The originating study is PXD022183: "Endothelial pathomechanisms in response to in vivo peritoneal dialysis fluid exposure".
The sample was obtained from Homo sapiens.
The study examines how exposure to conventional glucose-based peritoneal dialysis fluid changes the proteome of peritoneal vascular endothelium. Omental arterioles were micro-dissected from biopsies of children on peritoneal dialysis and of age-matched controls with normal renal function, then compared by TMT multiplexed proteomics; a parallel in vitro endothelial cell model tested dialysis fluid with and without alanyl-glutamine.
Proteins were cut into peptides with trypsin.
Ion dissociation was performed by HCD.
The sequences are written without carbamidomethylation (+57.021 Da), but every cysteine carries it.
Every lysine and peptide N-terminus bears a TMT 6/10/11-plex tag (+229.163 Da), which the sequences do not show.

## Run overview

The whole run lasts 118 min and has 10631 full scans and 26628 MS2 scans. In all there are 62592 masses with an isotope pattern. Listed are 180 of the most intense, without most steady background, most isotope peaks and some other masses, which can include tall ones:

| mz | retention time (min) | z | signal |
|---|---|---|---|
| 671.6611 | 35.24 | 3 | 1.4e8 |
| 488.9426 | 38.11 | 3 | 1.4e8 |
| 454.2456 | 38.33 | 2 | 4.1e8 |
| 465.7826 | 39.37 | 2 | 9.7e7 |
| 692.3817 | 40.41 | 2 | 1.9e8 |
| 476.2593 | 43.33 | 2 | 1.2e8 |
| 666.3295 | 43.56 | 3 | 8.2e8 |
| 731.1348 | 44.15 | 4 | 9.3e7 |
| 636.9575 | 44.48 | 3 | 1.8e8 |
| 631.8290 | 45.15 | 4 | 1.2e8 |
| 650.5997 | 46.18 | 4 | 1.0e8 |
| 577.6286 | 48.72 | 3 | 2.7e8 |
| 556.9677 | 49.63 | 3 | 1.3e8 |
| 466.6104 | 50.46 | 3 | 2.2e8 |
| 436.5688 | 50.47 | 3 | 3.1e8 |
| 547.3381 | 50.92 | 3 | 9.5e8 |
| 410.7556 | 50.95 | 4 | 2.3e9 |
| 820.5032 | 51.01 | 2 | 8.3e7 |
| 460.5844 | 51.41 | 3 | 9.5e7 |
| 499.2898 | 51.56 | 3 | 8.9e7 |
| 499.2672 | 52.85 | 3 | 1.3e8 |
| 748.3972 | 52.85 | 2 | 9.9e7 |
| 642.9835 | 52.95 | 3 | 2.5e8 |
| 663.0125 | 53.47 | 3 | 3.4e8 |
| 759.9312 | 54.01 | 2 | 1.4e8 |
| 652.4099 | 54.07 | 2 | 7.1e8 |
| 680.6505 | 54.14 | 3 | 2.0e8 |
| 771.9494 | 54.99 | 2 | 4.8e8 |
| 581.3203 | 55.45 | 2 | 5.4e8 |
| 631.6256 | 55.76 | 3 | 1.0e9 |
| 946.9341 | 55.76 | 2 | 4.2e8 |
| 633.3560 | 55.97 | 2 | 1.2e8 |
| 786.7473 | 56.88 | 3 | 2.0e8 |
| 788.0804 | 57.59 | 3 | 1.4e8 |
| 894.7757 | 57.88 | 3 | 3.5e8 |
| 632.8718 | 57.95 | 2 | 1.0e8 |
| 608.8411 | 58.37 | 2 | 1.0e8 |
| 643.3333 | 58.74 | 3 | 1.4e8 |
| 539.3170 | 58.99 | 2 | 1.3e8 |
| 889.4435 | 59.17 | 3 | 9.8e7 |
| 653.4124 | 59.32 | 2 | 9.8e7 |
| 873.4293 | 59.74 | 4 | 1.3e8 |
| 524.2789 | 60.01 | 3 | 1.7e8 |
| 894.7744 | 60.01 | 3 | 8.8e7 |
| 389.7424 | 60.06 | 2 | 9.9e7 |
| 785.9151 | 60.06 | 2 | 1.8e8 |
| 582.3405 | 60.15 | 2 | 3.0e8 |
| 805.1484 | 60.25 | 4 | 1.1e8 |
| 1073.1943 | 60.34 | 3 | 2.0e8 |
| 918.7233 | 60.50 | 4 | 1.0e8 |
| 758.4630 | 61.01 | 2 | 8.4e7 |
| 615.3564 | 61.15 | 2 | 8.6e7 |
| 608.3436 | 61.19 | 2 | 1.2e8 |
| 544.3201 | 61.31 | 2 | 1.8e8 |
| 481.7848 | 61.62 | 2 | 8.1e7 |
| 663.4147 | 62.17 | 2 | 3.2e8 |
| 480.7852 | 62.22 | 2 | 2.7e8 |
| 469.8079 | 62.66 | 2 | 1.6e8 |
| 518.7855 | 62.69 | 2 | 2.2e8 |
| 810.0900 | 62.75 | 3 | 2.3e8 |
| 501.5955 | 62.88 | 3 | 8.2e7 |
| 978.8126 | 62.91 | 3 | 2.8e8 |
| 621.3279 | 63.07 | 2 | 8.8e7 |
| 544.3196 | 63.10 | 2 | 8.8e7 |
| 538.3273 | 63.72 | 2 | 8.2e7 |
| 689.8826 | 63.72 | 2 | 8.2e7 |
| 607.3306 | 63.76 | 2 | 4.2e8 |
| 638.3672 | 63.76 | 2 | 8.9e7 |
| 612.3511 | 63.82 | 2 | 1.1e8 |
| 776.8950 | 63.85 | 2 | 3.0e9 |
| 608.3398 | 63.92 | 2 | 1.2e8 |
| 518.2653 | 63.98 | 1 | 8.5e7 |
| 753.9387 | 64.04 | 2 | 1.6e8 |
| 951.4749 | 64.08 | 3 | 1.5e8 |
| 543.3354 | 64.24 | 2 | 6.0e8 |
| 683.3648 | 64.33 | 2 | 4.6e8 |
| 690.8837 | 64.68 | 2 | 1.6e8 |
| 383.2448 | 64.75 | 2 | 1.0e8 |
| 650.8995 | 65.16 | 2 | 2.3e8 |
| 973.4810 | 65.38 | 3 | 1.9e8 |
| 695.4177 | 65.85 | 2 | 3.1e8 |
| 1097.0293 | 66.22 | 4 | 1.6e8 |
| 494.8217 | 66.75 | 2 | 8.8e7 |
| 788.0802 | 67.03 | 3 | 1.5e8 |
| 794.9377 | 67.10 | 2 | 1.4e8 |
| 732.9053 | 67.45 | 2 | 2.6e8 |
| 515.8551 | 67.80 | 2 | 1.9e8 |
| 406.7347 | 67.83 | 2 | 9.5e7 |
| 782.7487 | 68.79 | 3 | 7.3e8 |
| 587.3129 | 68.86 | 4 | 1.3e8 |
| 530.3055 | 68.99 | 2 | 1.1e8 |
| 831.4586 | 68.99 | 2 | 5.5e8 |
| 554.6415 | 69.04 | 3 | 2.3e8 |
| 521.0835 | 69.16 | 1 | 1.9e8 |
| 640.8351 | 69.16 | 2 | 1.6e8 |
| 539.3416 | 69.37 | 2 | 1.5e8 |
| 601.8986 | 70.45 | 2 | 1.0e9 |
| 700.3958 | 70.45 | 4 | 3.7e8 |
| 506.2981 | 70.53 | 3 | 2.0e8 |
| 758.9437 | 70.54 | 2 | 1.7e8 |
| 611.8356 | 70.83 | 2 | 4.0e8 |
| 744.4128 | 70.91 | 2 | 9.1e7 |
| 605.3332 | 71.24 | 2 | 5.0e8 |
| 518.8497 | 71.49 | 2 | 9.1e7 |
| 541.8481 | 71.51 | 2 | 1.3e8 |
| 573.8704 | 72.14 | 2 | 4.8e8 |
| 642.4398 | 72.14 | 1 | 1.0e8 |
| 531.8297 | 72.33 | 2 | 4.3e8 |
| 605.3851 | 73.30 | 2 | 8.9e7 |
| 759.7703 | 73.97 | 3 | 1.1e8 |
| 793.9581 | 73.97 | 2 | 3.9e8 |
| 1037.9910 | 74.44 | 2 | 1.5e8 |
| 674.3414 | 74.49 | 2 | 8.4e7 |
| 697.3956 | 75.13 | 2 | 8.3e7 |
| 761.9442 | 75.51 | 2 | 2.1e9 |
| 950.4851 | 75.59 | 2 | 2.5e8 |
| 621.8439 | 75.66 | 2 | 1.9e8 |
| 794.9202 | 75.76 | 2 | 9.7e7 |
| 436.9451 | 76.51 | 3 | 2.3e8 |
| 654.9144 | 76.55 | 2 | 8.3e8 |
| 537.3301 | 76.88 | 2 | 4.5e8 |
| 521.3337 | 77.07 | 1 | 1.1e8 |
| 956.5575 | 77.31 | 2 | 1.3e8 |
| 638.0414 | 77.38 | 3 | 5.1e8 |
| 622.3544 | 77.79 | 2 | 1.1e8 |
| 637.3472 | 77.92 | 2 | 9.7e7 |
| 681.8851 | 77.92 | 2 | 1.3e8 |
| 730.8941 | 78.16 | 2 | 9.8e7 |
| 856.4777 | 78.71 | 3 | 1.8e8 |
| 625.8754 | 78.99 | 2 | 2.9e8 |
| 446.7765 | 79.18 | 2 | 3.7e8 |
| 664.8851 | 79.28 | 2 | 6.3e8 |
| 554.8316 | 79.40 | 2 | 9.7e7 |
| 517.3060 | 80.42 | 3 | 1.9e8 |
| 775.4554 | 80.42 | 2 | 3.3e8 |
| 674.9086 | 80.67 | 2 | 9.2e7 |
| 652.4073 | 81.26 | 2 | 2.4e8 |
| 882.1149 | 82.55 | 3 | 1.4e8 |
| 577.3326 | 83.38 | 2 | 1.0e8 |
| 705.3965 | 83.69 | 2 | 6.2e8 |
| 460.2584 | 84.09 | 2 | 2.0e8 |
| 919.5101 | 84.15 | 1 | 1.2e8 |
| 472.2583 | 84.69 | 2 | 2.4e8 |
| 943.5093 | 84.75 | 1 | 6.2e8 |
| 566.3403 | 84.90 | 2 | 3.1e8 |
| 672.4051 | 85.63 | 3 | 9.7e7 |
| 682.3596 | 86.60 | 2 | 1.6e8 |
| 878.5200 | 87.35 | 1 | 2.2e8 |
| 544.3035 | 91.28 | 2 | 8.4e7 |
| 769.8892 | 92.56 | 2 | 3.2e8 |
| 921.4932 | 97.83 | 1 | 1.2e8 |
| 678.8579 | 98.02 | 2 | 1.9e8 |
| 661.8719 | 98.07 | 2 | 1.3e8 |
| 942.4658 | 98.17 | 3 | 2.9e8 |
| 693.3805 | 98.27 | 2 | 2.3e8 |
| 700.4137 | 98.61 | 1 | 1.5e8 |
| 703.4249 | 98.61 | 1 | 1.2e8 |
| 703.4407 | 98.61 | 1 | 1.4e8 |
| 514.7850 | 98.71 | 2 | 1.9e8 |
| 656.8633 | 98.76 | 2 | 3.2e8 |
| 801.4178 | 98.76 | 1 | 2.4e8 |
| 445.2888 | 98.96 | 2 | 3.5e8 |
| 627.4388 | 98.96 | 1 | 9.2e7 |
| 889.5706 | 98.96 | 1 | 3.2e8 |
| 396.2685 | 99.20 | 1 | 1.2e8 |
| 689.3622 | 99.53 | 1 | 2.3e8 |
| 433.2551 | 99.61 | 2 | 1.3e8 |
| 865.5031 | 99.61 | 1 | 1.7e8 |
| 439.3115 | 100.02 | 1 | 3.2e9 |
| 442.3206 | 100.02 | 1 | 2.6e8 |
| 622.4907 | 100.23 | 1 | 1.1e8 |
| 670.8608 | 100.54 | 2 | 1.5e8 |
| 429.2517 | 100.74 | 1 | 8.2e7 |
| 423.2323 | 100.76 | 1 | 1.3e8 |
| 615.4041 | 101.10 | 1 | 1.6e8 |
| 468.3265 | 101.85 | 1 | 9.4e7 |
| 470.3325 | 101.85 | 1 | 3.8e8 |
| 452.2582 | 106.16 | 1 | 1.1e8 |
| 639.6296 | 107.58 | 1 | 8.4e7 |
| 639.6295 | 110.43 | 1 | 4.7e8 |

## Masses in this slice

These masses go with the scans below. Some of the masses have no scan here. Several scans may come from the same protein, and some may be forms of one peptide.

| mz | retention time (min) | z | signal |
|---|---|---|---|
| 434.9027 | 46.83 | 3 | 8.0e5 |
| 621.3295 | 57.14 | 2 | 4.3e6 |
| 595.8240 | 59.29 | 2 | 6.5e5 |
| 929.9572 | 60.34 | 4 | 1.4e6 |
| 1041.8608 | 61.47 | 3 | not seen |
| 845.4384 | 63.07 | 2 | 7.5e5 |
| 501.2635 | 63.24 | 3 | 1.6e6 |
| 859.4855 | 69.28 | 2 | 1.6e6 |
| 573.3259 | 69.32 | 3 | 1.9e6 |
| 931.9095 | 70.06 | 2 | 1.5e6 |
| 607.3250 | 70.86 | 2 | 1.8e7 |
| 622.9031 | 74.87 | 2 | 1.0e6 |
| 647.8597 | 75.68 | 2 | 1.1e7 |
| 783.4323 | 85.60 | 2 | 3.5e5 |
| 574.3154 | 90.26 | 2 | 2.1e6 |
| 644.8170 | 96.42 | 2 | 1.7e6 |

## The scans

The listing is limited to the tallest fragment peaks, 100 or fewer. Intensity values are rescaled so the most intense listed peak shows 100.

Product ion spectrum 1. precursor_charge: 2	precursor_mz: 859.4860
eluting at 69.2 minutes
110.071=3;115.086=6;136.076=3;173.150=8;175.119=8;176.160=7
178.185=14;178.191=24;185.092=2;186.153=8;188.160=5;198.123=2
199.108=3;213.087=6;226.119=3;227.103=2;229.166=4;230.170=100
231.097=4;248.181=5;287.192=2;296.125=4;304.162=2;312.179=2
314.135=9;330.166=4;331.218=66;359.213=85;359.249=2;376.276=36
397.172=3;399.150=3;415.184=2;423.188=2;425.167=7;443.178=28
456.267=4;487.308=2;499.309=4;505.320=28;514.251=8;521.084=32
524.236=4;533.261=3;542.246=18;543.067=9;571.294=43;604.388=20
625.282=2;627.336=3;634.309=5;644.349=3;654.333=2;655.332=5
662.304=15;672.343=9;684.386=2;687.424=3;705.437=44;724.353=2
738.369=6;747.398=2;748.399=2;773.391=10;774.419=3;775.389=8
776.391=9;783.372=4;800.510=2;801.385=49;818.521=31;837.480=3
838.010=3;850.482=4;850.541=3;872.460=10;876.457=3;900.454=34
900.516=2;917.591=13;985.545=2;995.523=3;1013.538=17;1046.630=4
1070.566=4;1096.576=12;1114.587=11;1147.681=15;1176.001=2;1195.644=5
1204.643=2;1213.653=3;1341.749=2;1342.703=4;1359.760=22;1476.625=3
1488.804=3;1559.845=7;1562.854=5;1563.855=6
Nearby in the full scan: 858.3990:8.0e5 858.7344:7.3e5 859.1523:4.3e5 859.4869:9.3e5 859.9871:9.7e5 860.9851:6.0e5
Peak labels: 376.276 (y1 +K), 505.320 (y2 +E), 604.388 (y3 +V), 705.437 (y4 +T), 818.521 (y5 +I), 917.591 (y6 +V), 1046.630 (y7 +E), 1147.681 (y8 +T), 1359.760 (y10 +PD), 359.213 (b1 +E), 456.267 (b2 +P), 571.294 (b3 +D), 672.343 (b4 +T), 801.385 (b5 +E), 900.454 (b6 +V), 1013.538 (b7 +I), 1114.587 (b8 +T), 1213.653 (b9 +V), 1342.703 (b10 +E), 359.249 (y1-17), 487.308 (y2-18), 687.424 (y4-18), 800.510 (y5-18), 1341.749 (y10-18), 654.333 (b4-18), 783.372 (b5-18), 995.523 (b7-18), 1096.576 (b8-18), 1195.644 (b9-18), 331.218 (a1), 644.349 (a4), 773.391 (a5), 872.460 (a6), 985.545 (a7), 850.482 (precursor-18^2+), 185.092 (int(PD-28)), 213.087 (int(PD)), 231.097 (int(TE)), 296.125 (int(PDT-18)), 314.135 (int(PDT)), 330.166 (int(TEV)), 443.178 (int(PDTE)), 542.246 (int(PDTEV)), 655.332 (int(PDTEVI)), 230.170 (cleaved tag)
Rank 1: EPDTEVITVEK
Confidence: 99%

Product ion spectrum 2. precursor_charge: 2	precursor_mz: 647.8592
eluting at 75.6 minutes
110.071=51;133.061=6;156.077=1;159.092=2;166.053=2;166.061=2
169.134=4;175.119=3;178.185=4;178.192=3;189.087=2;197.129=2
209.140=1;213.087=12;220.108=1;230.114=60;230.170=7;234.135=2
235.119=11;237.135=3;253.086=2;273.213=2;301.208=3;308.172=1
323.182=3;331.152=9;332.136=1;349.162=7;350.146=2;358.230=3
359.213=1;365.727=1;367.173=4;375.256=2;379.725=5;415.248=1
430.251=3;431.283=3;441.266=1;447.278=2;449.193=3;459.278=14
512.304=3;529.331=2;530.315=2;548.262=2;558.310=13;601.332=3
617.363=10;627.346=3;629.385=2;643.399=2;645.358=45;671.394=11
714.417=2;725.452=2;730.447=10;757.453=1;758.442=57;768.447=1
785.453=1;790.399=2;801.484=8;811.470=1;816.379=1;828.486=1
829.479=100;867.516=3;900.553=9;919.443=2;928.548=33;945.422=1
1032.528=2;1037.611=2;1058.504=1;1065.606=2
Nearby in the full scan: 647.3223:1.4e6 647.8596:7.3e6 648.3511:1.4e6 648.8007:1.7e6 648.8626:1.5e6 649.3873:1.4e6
Peak labels: 133.061 (y1 +N), 230.114 (y2 +P), 367.173 (y3 +H), 301.208 (b1 +A), 358.230 (b2 +G), 459.278 (b3 +T), 645.358 (b4 +W), 758.442 (b5 +L), 829.479 (b6 +A), 928.548 (b7 +V), 1065.606 (b8 +H), 213.087 (y2-17), 349.162 (y3-18), 350.146 (y3-17), 441.266 (b3-18), 627.346 (b4-18), 811.470 (b6-18), 273.213 (a1), 431.283 (a3), 617.363 (a4), 730.447 (a5), 801.484 (a6), 900.553 (a7), 1037.611 (a8), 209.140 (int(VH-28)), 235.119 (int(HP)), 237.135 (int(VH)), 308.172 (int(AVH)), 110.071 (immonium H), 159.092 (immonium W), 230.170 (cleaved tag)
Rank 1: AGTWLAVHPN
Confidence: 99%

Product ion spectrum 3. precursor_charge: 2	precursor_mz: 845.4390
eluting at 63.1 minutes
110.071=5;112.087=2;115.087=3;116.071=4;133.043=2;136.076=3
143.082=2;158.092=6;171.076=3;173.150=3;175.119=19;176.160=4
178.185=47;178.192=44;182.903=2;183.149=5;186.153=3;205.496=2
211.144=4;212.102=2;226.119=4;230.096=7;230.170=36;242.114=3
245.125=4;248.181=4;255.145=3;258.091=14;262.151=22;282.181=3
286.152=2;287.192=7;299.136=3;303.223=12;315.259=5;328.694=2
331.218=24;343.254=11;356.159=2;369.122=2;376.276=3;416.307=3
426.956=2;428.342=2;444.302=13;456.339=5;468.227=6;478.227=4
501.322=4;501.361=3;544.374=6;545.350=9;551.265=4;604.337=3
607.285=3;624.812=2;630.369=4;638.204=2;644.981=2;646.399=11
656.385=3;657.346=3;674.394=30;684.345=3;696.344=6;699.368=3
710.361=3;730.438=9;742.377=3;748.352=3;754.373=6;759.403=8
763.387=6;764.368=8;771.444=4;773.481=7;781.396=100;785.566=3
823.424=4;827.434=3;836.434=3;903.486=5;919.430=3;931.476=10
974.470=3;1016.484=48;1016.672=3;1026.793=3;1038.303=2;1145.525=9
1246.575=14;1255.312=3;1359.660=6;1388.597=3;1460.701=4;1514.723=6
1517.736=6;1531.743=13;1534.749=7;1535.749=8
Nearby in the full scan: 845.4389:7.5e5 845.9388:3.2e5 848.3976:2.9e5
Peak labels: 175.119 (y1 +R), 262.151 (y2 +S), 478.227 (y4 +SE), 759.403 (y7 +PLA), 919.430 (y8 +C), 1016.484 (y9 +P), 1145.525 (y10 +E), 1246.575 (y11 +T), 1359.660 (y12 +L), 331.218 (b1 +T), 444.302 (b2 +L), 545.350 (b3 +T), 674.394 (b4 +E), 771.444 (b5 +P), 931.476 (b6 +C), 158.092 (y1-17), 245.125 (y2-17), 742.377 (y7-17), 656.385 (b4-18), 303.223 (a1), 416.307 (a2), 646.399 (a4), 903.486 (a6), 836.434 (precursor-18^2+), 282.181 (int(PLA)), 468.227 (int(PCPL)), 112.087 (immonium R-17), 133.043 (immonium C(cam)), 230.170 (cleaved tag)
Rank 1: TLTEPCPLASESR
Confidence: 99%

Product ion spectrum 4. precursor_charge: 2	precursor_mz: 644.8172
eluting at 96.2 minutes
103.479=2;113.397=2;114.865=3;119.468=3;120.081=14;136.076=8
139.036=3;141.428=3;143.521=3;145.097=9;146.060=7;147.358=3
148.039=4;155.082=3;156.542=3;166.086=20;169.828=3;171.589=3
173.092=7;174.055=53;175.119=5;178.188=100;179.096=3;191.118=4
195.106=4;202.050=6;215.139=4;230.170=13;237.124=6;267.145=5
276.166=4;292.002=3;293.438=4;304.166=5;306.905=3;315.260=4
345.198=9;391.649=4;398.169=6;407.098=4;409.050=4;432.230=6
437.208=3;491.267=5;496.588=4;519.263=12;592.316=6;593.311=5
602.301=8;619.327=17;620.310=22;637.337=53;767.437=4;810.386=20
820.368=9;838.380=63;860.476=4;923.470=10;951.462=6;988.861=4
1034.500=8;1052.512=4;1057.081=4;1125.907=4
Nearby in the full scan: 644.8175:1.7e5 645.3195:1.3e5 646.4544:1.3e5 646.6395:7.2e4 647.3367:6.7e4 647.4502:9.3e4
Peak labels: no ion series assigned
Rank 1: unassigned

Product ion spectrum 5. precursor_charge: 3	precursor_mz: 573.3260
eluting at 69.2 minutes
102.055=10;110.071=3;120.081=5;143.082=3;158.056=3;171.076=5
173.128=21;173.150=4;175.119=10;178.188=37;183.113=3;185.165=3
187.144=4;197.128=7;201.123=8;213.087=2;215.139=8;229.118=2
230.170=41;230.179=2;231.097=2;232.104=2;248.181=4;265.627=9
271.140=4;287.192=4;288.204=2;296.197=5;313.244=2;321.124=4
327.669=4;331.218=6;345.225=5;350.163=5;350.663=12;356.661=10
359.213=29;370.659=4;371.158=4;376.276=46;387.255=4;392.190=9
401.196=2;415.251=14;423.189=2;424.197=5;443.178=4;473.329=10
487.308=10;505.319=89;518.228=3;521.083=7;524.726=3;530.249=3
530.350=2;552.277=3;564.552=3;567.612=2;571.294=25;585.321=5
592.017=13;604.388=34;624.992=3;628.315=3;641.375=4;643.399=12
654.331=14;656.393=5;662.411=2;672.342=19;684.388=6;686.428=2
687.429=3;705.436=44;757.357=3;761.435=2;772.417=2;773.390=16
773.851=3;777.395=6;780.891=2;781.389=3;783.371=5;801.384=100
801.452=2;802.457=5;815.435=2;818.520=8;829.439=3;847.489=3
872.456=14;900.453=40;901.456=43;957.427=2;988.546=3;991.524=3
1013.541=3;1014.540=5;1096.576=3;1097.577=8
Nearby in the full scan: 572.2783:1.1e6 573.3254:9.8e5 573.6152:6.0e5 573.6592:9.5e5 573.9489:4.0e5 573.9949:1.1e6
Same neutral mass as scan 1, at another charge and at about the same time. Recurring here: scan 1's b5, b6, b7, y1, y2, y3, y4 and y5.
Peak labels: 376.276 (y1 +K), 505.319 (y2 +E), 604.388 (y3 +V), 705.436 (y4 +T), 818.520 (y5 +I), 359.213 (b1 +E), 571.294 (b3 +PD), 672.342 (b4 +T), 801.384 (b5 +E), 900.453 (b6 +V), 1013.541 (b7 +I), 487.308 (y2-18), 687.429 (y4-18), 654.331 (b4-18), 783.371 (b5-18), 1096.576 (b8-18), 331.218 (a1), 773.390 (a5), 872.456 (a6), 173.128 (int(TV-28)), 183.113 (int(TV-18)), 187.144 (int(IT-28)), 197.128 (int(IT-18)), 201.123 (int(TV)), 213.087 (int(PD)), 215.139 (int(IT)), 229.118 (int(EV)), 231.097 (int(TE)), 443.178 (int(PDTE)), 102.055 (immonium E), 230.170 (cleaved tag), 901.456 (b6 isotope)
Rank 1: EPDTEVITVEK
Confidence: 99%

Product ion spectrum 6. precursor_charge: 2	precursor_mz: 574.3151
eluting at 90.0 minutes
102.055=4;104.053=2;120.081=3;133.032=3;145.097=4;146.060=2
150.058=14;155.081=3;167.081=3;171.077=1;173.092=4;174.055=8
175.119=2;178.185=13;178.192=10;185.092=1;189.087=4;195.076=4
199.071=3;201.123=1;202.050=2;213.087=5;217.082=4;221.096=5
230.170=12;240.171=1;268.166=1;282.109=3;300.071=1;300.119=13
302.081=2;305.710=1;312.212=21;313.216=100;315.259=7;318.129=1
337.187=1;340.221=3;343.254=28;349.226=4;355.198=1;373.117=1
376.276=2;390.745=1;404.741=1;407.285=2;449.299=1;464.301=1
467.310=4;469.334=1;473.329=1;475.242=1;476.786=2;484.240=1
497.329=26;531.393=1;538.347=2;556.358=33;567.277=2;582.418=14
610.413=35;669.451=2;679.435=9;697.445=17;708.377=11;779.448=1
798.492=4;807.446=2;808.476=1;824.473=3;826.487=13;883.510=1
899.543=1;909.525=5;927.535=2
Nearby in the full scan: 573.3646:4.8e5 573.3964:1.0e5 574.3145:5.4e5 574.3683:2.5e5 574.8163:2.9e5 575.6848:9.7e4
Peak labels: 150.058 (y1 +M), 221.096 (y2 +A), 343.254 (b1 +L), 497.329 (b3 +PG), 610.413 (b4 +I), 697.445 (b5 +S), 826.487 (b6 +E), 927.535 (b7 +T), 679.435 (b5-18), 808.476 (b6-18), 909.525 (b7-18), 315.259 (a1), 469.334 (a3), 582.418 (a4), 669.451 (a5), 798.492 (a6), 899.543 (a7), 268.166 (int(PGI)), 300.119 (int(SET-18)), 318.129 (int(SET)), 355.198 (int(PGIS)), 484.240 (int(PGISE)), 102.055 (immonium E), 104.053 (immonium M), 230.170 (cleaved tag)
Rank 1: LPGISETAM
Confidence: 99%

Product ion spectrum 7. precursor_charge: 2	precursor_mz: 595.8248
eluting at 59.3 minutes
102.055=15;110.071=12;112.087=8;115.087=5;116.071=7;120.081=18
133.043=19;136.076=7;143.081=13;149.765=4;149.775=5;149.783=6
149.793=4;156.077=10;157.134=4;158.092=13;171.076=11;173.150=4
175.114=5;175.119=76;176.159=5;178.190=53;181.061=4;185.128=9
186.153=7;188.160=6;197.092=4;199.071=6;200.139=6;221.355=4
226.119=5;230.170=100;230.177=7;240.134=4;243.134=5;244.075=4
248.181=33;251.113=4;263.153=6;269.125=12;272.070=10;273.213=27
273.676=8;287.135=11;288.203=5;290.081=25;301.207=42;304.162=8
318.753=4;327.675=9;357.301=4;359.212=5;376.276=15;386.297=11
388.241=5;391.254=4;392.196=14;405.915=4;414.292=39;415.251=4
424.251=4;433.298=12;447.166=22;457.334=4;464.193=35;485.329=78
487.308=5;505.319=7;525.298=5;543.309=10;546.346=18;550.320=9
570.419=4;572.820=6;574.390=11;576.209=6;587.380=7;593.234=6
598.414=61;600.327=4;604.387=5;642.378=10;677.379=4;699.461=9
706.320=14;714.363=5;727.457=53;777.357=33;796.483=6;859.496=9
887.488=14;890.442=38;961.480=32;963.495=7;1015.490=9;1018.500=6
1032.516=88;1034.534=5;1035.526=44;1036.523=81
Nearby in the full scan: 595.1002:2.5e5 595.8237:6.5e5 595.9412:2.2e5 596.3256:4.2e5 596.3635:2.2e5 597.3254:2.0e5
Peak labels: 175.119 (y1 +R), 304.162 (y2 +E), 464.193 (y3 +C), 593.234 (y4 +E), 706.320 (y5 +L), 777.357 (y6 +A), 890.442 (y7 +L), 301.207 (b1 +A), 414.292 (b2 +L), 485.329 (b3 +A), 598.414 (b4 +L), 727.457 (b5 +E), 887.488 (b6 +C), 158.092 (y1-17), 287.135 (y2-17), 447.166 (y3-17), 576.209 (y4-17), 273.213 (a1), 386.297 (a2), 457.334 (a3), 570.419 (a4), 699.461 (a5), 859.496 (a6), 102.055 (immonium E), 112.087 (immonium R-17), 133.043 (immonium C(cam)), 230.170 (cleaved tag)
Rank 1: ALALECER
Confidence: 99%

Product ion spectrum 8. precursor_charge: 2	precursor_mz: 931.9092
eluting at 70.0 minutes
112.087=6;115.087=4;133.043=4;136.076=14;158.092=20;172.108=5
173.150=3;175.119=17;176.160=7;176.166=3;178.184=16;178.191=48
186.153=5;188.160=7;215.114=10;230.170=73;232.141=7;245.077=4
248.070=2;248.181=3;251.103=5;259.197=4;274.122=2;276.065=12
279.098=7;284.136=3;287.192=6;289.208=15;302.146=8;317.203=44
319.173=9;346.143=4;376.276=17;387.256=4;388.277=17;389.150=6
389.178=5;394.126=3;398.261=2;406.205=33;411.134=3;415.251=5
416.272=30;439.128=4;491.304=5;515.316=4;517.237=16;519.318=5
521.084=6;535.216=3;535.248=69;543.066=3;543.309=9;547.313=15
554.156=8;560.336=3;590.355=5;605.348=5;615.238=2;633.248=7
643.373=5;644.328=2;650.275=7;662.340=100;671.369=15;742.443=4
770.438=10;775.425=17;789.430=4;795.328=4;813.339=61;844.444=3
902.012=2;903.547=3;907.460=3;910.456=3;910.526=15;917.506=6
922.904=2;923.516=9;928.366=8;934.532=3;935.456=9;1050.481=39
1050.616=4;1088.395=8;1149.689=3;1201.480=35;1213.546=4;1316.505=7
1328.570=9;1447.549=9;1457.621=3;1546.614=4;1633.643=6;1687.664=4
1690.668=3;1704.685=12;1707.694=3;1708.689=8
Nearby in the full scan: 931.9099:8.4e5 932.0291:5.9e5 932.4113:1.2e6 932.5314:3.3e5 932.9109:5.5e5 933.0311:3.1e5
Peak labels: 175.119 (y1 +R), 232.141 (y2 +G), 319.173 (y3 +S), 406.205 (y4 +S), 535.248 (y5 +E), 650.275 (y6 +D), 813.339 (y7 +Y), 928.366 (y8 +D), 1088.395 (y9 +C), 1201.480 (y10 +I), 1316.505 (y11 +D), 1447.549 (y12 +M), 1546.614 (y13 +V), 317.203 (b1 +S), 416.272 (b2 +V), 547.313 (b3 +M), 662.340 (b4 +D), 775.425 (b5 +I), 935.456 (b6 +C), 1050.481 (b7 +D), 1213.546 (b8 +Y), 1328.570 (b9 +D), 1457.621 (b10 +E), 158.092 (y1-17), 215.114 (y2-17), 302.146 (y3-17), 389.178 (y4-17), 517.237 (y5-18), 633.248 (y6-17), 795.328 (y7-18), 398.261 (b2-18), 644.328 (b4-18), 289.208 (a1), 388.277 (a2), 519.318 (a3), 907.460 (a6), 922.904 (precursor-18^2+), 245.077 (int(DE)), 248.070 (int(CD-28)), 251.103 (int(DY-28)), 274.122 (int(IC)), 276.065 (int(CD)), 279.098 (int(DY)), 346.143 (int(VMD)), 389.150 (int(DIC)), 394.126 (int(DYD)), 439.128 (int(CDY)), 554.156 (int(CDYD)), 112.087 (immonium R-17), 133.043 (immonium C(cam)), 136.076 (immonium Y), 230.170 (cleaved tag)
Rank 1: SVMDICDYDESSGR
Confidence: 99%

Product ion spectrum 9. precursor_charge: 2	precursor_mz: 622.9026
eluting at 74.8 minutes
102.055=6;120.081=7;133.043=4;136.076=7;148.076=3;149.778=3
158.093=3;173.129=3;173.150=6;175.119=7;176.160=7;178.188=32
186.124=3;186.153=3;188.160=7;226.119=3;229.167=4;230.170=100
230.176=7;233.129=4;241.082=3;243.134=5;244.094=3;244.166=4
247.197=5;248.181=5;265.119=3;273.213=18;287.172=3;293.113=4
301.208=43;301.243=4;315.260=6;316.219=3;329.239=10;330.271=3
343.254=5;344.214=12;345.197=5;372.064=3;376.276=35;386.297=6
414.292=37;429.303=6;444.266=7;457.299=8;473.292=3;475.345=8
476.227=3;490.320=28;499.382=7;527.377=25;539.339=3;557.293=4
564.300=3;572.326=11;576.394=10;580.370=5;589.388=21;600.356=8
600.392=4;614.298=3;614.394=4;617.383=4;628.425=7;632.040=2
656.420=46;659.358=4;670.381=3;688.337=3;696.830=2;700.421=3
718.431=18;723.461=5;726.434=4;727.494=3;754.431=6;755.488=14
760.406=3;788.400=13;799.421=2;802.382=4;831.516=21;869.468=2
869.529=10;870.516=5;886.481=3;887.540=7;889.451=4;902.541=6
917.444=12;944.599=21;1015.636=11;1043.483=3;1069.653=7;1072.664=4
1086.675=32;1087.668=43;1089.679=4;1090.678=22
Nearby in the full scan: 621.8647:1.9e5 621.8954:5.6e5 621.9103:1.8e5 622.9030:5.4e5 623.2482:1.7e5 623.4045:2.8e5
Peak labels: 376.276 (y1 +K), 490.320 (y2 +N), 589.388 (y3 +V), 718.431 (y4 +E), 831.516 (y5 +L), 944.599 (y6 +L), 301.208 (b1 +A), 414.292 (b2 +L), 527.377 (b3 +L), 656.420 (b4 +E), 755.488 (b5 +V), 869.529 (b6 +N), 473.292 (y2-17), 700.421 (y4-18), 273.213 (a1), 386.297 (a2), 499.382 (a3), 628.425 (a4), 727.494 (a5), 614.394 (precursor-17^2+), 102.055 (immonium E), 230.170 (cleaved tag)
Rank 1: ALLEVNK
Confidence: 99%

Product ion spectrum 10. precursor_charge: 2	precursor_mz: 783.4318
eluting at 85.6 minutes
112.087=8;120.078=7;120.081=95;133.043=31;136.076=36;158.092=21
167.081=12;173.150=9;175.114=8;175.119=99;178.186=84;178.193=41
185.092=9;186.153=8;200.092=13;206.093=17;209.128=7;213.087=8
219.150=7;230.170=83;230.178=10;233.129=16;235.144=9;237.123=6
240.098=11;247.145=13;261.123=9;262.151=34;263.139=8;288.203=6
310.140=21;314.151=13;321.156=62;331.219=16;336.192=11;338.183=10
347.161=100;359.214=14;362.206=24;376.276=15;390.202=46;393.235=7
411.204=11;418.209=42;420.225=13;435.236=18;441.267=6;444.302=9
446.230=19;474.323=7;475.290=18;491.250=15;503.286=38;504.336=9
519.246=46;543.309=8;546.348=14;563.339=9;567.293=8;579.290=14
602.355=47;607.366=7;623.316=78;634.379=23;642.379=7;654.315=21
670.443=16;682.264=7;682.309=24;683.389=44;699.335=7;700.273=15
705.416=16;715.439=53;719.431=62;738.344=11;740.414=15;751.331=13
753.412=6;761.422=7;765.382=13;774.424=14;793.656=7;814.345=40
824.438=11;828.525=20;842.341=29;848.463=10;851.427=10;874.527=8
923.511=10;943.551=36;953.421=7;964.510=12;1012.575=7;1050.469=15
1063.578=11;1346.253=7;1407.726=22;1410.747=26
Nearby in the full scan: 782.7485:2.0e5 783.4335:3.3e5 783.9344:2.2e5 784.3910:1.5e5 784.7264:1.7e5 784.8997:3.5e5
Peak labels: 175.119 (y1 +R), 338.183 (y2 +Y), 435.236 (y3 +P), 623.316 (y5 +ST), 738.344 (y6 +D), 851.427 (y7 +I), 964.510 (y8 +L), 1063.578 (y9 +V), 390.202 (b1 +C), 503.286 (b2 +I), 602.355 (b3 +V), 715.439 (b4 +L), 828.525 (b5 +I), 943.551 (b6 +D), 158.092 (y1-17), 321.156 (y2-17), 418.209 (y3-17), 1012.575 (b7-18), 362.206 (a1), 475.290 (a2), 774.424 (precursor-18^2+), 112.087 (immonium R-17), 133.043 (immonium C(cam)), 136.076 (immonium Y), 230.170 (cleaved tag)
Rank 1: CIVLIDSTPYR
Confidence: 99%

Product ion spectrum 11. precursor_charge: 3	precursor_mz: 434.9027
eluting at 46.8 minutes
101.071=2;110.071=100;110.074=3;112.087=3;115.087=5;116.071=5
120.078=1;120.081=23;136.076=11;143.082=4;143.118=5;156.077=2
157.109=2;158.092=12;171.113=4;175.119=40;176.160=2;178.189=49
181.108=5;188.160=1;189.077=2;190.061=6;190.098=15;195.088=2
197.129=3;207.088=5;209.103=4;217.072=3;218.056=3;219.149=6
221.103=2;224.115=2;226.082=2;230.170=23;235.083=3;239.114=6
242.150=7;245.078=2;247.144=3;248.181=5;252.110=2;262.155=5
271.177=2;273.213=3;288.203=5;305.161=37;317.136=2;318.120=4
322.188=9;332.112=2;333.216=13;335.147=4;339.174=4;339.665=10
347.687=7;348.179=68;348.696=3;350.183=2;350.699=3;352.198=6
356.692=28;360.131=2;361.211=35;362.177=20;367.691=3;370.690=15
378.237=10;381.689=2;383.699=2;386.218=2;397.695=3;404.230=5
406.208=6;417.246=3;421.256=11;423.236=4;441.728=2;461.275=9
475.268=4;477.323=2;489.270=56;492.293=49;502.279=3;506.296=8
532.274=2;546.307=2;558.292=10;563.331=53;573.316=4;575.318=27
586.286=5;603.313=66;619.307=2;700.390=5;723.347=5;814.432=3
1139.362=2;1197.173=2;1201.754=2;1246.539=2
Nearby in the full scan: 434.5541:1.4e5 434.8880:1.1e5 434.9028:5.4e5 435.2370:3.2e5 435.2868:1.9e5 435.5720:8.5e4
Peak labels: 175.119 (y1 +R), 322.188 (y2 +F), 421.256 (y3 +V), 492.293 (y4 +A), 563.331 (y5 +A), 700.390 (y6 +H), 350.699 (y6^2+), 814.432 (y7 +N), 361.211 (b1 +M), 489.270 (b2 +Q), 603.313 (b3 +N), 370.690 (b4^2+ +H), 406.208 (b5^2+ +A), 441.728 (b6^2+ +A), 157.109 (y1-18), 158.092 (y1-17), 305.161 (y2-17), 404.230 (y3-17), 475.268 (y4-17), 546.307 (y5-17), 586.286 (b3-17), 723.347 (b4-17), 362.177 (b4-17^2+), 397.695 (b5-17^2+), 333.216 (a1), 461.275 (a2), 575.318 (a3), 115.087 (int(AA-28)), 143.082 (int(AA)), 143.118 (int(AV-28)), 171.113 (int(AV)), 181.108 (int(HA-28)), 209.103 (int(HA)), 219.149 (int(VF-28)), 224.115 (int(NH-28)), 242.150 (int(AAV)), 247.144 (int(VF)), 252.110 (int(NH)), 101.071 (immonium Q), 110.071 (immonium H), 112.087 (immonium R-17), 120.081 (immonium F), 230.170 (cleaved tag)
Rank 1: MQNHAAVFR
Confidence: 99%

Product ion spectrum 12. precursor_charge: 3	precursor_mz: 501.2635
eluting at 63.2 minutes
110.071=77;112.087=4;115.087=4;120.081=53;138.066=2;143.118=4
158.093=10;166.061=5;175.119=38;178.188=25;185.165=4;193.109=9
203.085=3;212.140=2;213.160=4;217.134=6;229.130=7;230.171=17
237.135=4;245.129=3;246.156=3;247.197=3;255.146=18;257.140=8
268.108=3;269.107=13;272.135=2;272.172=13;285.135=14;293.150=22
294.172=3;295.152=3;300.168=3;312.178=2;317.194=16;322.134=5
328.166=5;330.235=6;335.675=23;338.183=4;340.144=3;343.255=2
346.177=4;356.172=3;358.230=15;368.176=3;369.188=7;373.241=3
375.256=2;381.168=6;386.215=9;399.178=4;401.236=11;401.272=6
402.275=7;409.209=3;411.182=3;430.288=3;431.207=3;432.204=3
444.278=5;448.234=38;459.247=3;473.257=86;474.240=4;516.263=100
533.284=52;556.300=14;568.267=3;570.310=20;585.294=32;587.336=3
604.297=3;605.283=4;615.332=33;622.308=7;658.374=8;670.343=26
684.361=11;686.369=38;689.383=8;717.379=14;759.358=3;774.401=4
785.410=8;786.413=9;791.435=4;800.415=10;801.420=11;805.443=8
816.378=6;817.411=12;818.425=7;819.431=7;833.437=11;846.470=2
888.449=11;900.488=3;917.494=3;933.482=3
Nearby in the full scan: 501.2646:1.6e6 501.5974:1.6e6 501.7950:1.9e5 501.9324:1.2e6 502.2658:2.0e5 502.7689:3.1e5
Peak labels: 175.119 (y1 +R), 246.156 (y2 +A), 317.194 (y3 +A), 448.234 (y4 +M), 585.294 (y5 +H), 293.150 (y5^2+), 684.361 (y6 +V), 785.410 (y7 +T), 358.230 (b1 +Q), 473.257 (b2 +D), 570.310 (b3 +P), 717.379 (b4 +F), 818.425 (b5 +T), 917.494 (b6 +V), 158.093 (y1-17), 229.130 (y2-17), 300.168 (y3-17), 431.207 (y4-17), 568.267 (y5-17), 800.415 (b5-18), 330.235 (a1), 689.383 (a4), 203.085 (int(MA)), 217.134 (int(PF-28)), 237.135 (int(VH)), 245.129 (int(PF)), 269.107 (int(HM)), 328.166 (int(PFT-18)), 338.183 (int(TVH)), 340.144 (int(HMA)), 346.177 (int(PFT)), 368.176 (int(VHM)), 411.182 (int(HMAA)), 110.071 (immonium H), 112.087 (immonium R-17), 120.081 (immonium F), 230.171 (cleaved tag), 819.431 (b5 isotope)
Rank 1: QDPFTVHMAAR
Confidence: 99%
Probably mixed in: GNDVAFHFNPR (3+), giving 272.172 (y2), 386.215 (y3), 401.236 (b2), 516.263 (b3), 533.284 (y4), 615.332 (b4), 670.343 (y5), 686.369 (b5), 817.411 (y6), 833.437 (b6), 888.449 (y7)

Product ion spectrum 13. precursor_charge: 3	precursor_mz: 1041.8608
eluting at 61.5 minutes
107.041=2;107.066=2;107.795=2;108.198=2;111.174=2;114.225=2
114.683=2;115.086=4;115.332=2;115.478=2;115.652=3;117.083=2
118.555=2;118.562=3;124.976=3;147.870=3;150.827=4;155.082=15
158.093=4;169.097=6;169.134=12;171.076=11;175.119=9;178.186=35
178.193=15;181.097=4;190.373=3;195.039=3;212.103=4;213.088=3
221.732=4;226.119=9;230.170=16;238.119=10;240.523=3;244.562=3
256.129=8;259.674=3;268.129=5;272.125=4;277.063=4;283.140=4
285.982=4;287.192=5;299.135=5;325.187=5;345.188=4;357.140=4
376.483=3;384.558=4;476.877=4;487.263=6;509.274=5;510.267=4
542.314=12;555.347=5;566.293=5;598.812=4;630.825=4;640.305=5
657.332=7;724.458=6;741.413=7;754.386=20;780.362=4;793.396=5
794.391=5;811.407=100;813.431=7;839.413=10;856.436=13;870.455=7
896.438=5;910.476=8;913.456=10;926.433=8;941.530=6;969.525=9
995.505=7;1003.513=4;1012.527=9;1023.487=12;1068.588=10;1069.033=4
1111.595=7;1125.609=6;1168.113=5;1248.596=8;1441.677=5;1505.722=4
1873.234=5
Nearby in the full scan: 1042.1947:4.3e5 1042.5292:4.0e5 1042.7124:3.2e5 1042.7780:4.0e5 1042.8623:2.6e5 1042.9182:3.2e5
Peak labels: no ion series assigned
Rank 1: no reliable match

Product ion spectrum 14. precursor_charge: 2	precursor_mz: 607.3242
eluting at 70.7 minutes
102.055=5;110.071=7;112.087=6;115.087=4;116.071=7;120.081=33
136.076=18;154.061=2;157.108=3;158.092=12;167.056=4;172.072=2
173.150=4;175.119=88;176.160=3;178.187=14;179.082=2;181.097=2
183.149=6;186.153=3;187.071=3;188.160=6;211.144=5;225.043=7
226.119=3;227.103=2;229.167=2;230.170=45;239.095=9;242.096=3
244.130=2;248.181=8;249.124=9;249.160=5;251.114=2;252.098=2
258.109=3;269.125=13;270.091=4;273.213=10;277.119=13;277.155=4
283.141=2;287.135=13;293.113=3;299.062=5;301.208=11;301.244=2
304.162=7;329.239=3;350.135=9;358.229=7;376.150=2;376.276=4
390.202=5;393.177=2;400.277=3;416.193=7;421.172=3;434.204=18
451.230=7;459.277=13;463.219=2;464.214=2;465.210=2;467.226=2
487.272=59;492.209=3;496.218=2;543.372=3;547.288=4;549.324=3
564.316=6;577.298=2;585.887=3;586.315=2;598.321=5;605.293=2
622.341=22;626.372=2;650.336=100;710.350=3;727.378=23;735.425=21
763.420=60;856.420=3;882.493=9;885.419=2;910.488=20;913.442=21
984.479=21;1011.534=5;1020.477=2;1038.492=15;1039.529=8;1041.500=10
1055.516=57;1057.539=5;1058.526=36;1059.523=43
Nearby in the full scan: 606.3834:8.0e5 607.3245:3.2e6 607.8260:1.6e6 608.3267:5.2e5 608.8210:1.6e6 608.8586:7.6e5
Peak labels: 175.119 (y1 +R), 304.162 (y2 +E), 451.230 (y3 +F), 564.316 (y4 +I), 727.378 (y5 +Y), 856.420 (y6 +E), 913.442 (y7 +G), 301.208 (b1 +A), 358.229 (b2 +G), 487.272 (b3 +E), 650.336 (b4 +Y), 763.420 (b5 +I), 910.488 (b6 +F), 1039.529 (b7 +E), 157.108 (y1-18), 158.092 (y1-17), 287.135 (y2-17), 434.204 (y3-17), 547.288 (y4-17), 710.350 (y5-17), 273.213 (a1), 459.277 (a3), 622.341 (a4), 735.425 (a5), 882.493 (a6), 1011.534 (a7), 598.321 (precursor-18^2+), 187.071 (int(GE)), 249.124 (int(FE-28)), 249.160 (int(YI-28)), 277.119 (int(FE)), 277.155 (int(YI)), 293.113 (int(EY)), 350.135 (int(GEY)), 390.202 (int(IFE)), 463.219 (int(GEYI)), 102.055 (immonium E), 112.087 (immonium R-17), 120.081 (immonium F), 136.076 (immonium Y), 230.170 (cleaved tag)
Rank 1: AGEYIFER
Confidence: 99%

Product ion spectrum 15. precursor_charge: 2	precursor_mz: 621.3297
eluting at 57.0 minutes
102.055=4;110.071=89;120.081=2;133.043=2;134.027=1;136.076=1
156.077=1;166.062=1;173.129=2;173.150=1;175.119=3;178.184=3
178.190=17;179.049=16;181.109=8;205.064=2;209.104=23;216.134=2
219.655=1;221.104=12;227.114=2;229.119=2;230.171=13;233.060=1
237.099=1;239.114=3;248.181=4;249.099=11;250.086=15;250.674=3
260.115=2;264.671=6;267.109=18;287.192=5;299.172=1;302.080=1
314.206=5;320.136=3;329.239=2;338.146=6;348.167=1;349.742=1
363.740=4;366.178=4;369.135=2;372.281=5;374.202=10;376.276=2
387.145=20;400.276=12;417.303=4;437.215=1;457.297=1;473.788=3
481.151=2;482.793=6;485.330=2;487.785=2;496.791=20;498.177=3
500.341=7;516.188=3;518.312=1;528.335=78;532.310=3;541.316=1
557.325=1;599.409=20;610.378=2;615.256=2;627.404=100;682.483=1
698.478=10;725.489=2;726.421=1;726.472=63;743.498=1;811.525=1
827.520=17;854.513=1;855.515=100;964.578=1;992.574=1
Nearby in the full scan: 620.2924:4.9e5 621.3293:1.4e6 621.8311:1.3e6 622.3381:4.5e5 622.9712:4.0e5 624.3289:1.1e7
Peak labels: 179.049 (y1 +C), 250.086 (y2 +A), 387.145 (y3 +H), 516.188 (y4 +E), 615.256 (y5 +V), 287.192 (b1 +G), 400.276 (b2 +L), 528.335 (b3 +Q), 627.404 (b4 +V), 726.472 (b5 +V), 855.515 (b6 +E), 992.574 (b7 +H), 496.791 (b7^2+), 532.310 (b8^2+ +A), 369.135 (y3-18), 498.177 (y4-18), 610.378 (b4-17), 487.785 (b7-18^2+), 372.281 (a2), 500.341 (a3), 599.409 (a4), 698.478 (a5), 827.520 (a6), 964.578 (a7), 181.109 (int(HA-28)), 209.104 (int(HA)), 229.119 (int(VE)), 239.114 (int(EH-28)), 249.099 (int(EH-18)), 267.109 (int(EH)), 320.136 (int(EHA-18)), 338.146 (int(EHA)), 348.167 (int(VEH-18)), 366.178 (int(VEH)), 437.215 (int(VEHA)), 102.055 (immonium E), 110.071 (immonium H), 133.043 (immonium C(cam)), 230.171 (cleaved tag)
Rank 1: GLQVVEHAC
Confidence: 99%

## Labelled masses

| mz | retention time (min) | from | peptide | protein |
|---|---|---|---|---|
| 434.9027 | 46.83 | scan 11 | MQNHAAVFR | SDHA |
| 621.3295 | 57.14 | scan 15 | GLQVVEHAC | ALDH6A1 |
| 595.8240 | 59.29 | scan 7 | ALALECER | UACA |
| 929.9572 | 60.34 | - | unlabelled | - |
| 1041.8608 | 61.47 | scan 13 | unlabelled | - |
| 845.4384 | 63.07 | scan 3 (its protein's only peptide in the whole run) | TLTEPCPLASESR | PIGT (rests on one peptide) |
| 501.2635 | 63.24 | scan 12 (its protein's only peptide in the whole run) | QDPFTVHMAAR | ATP6V1H (rests on one peptide) |
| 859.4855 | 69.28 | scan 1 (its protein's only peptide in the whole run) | EPDTEVITVEK | BCL2L13 (rests on one peptide) |
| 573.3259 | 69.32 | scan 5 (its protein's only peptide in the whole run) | EPDTEVITVEK | BCL2L13 (rests on one peptide) |
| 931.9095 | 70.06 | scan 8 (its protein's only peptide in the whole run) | SVMDICDYDESSGR | DPP4 (rests on one peptide) |
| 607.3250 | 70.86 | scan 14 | AGEYIFER | ALDH6A1 |
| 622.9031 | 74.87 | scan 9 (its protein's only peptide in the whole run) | ALLEVNK | MSLN (rests on one peptide) |
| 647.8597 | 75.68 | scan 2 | AGTWLAVHPN | SUSD2 |
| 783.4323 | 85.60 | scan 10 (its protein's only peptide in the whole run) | CIVLIDSTPYR | RPS8 (rests on one peptide) |
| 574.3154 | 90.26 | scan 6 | LPGISETAM | SDHA |
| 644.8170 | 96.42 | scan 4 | unlabelled | - |

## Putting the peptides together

- Scans 6 and 11: 2 peptides of Succinate dehydrogenase [ubiquinone] flavoprotein subunit, mitochondrial (SDHA, P31040). These scans cover residues 380-388 and 519-527 of its 664 residues.
- Scans 14 and 15: 2 peptides of Methylmalonate-semialdehyde/malonate-semialdehyde dehydrogenase [acylating], mitochondrial (ALDH6A1, Q02252). These scans cover residues 141-149 and 265-272 of its 535 residues.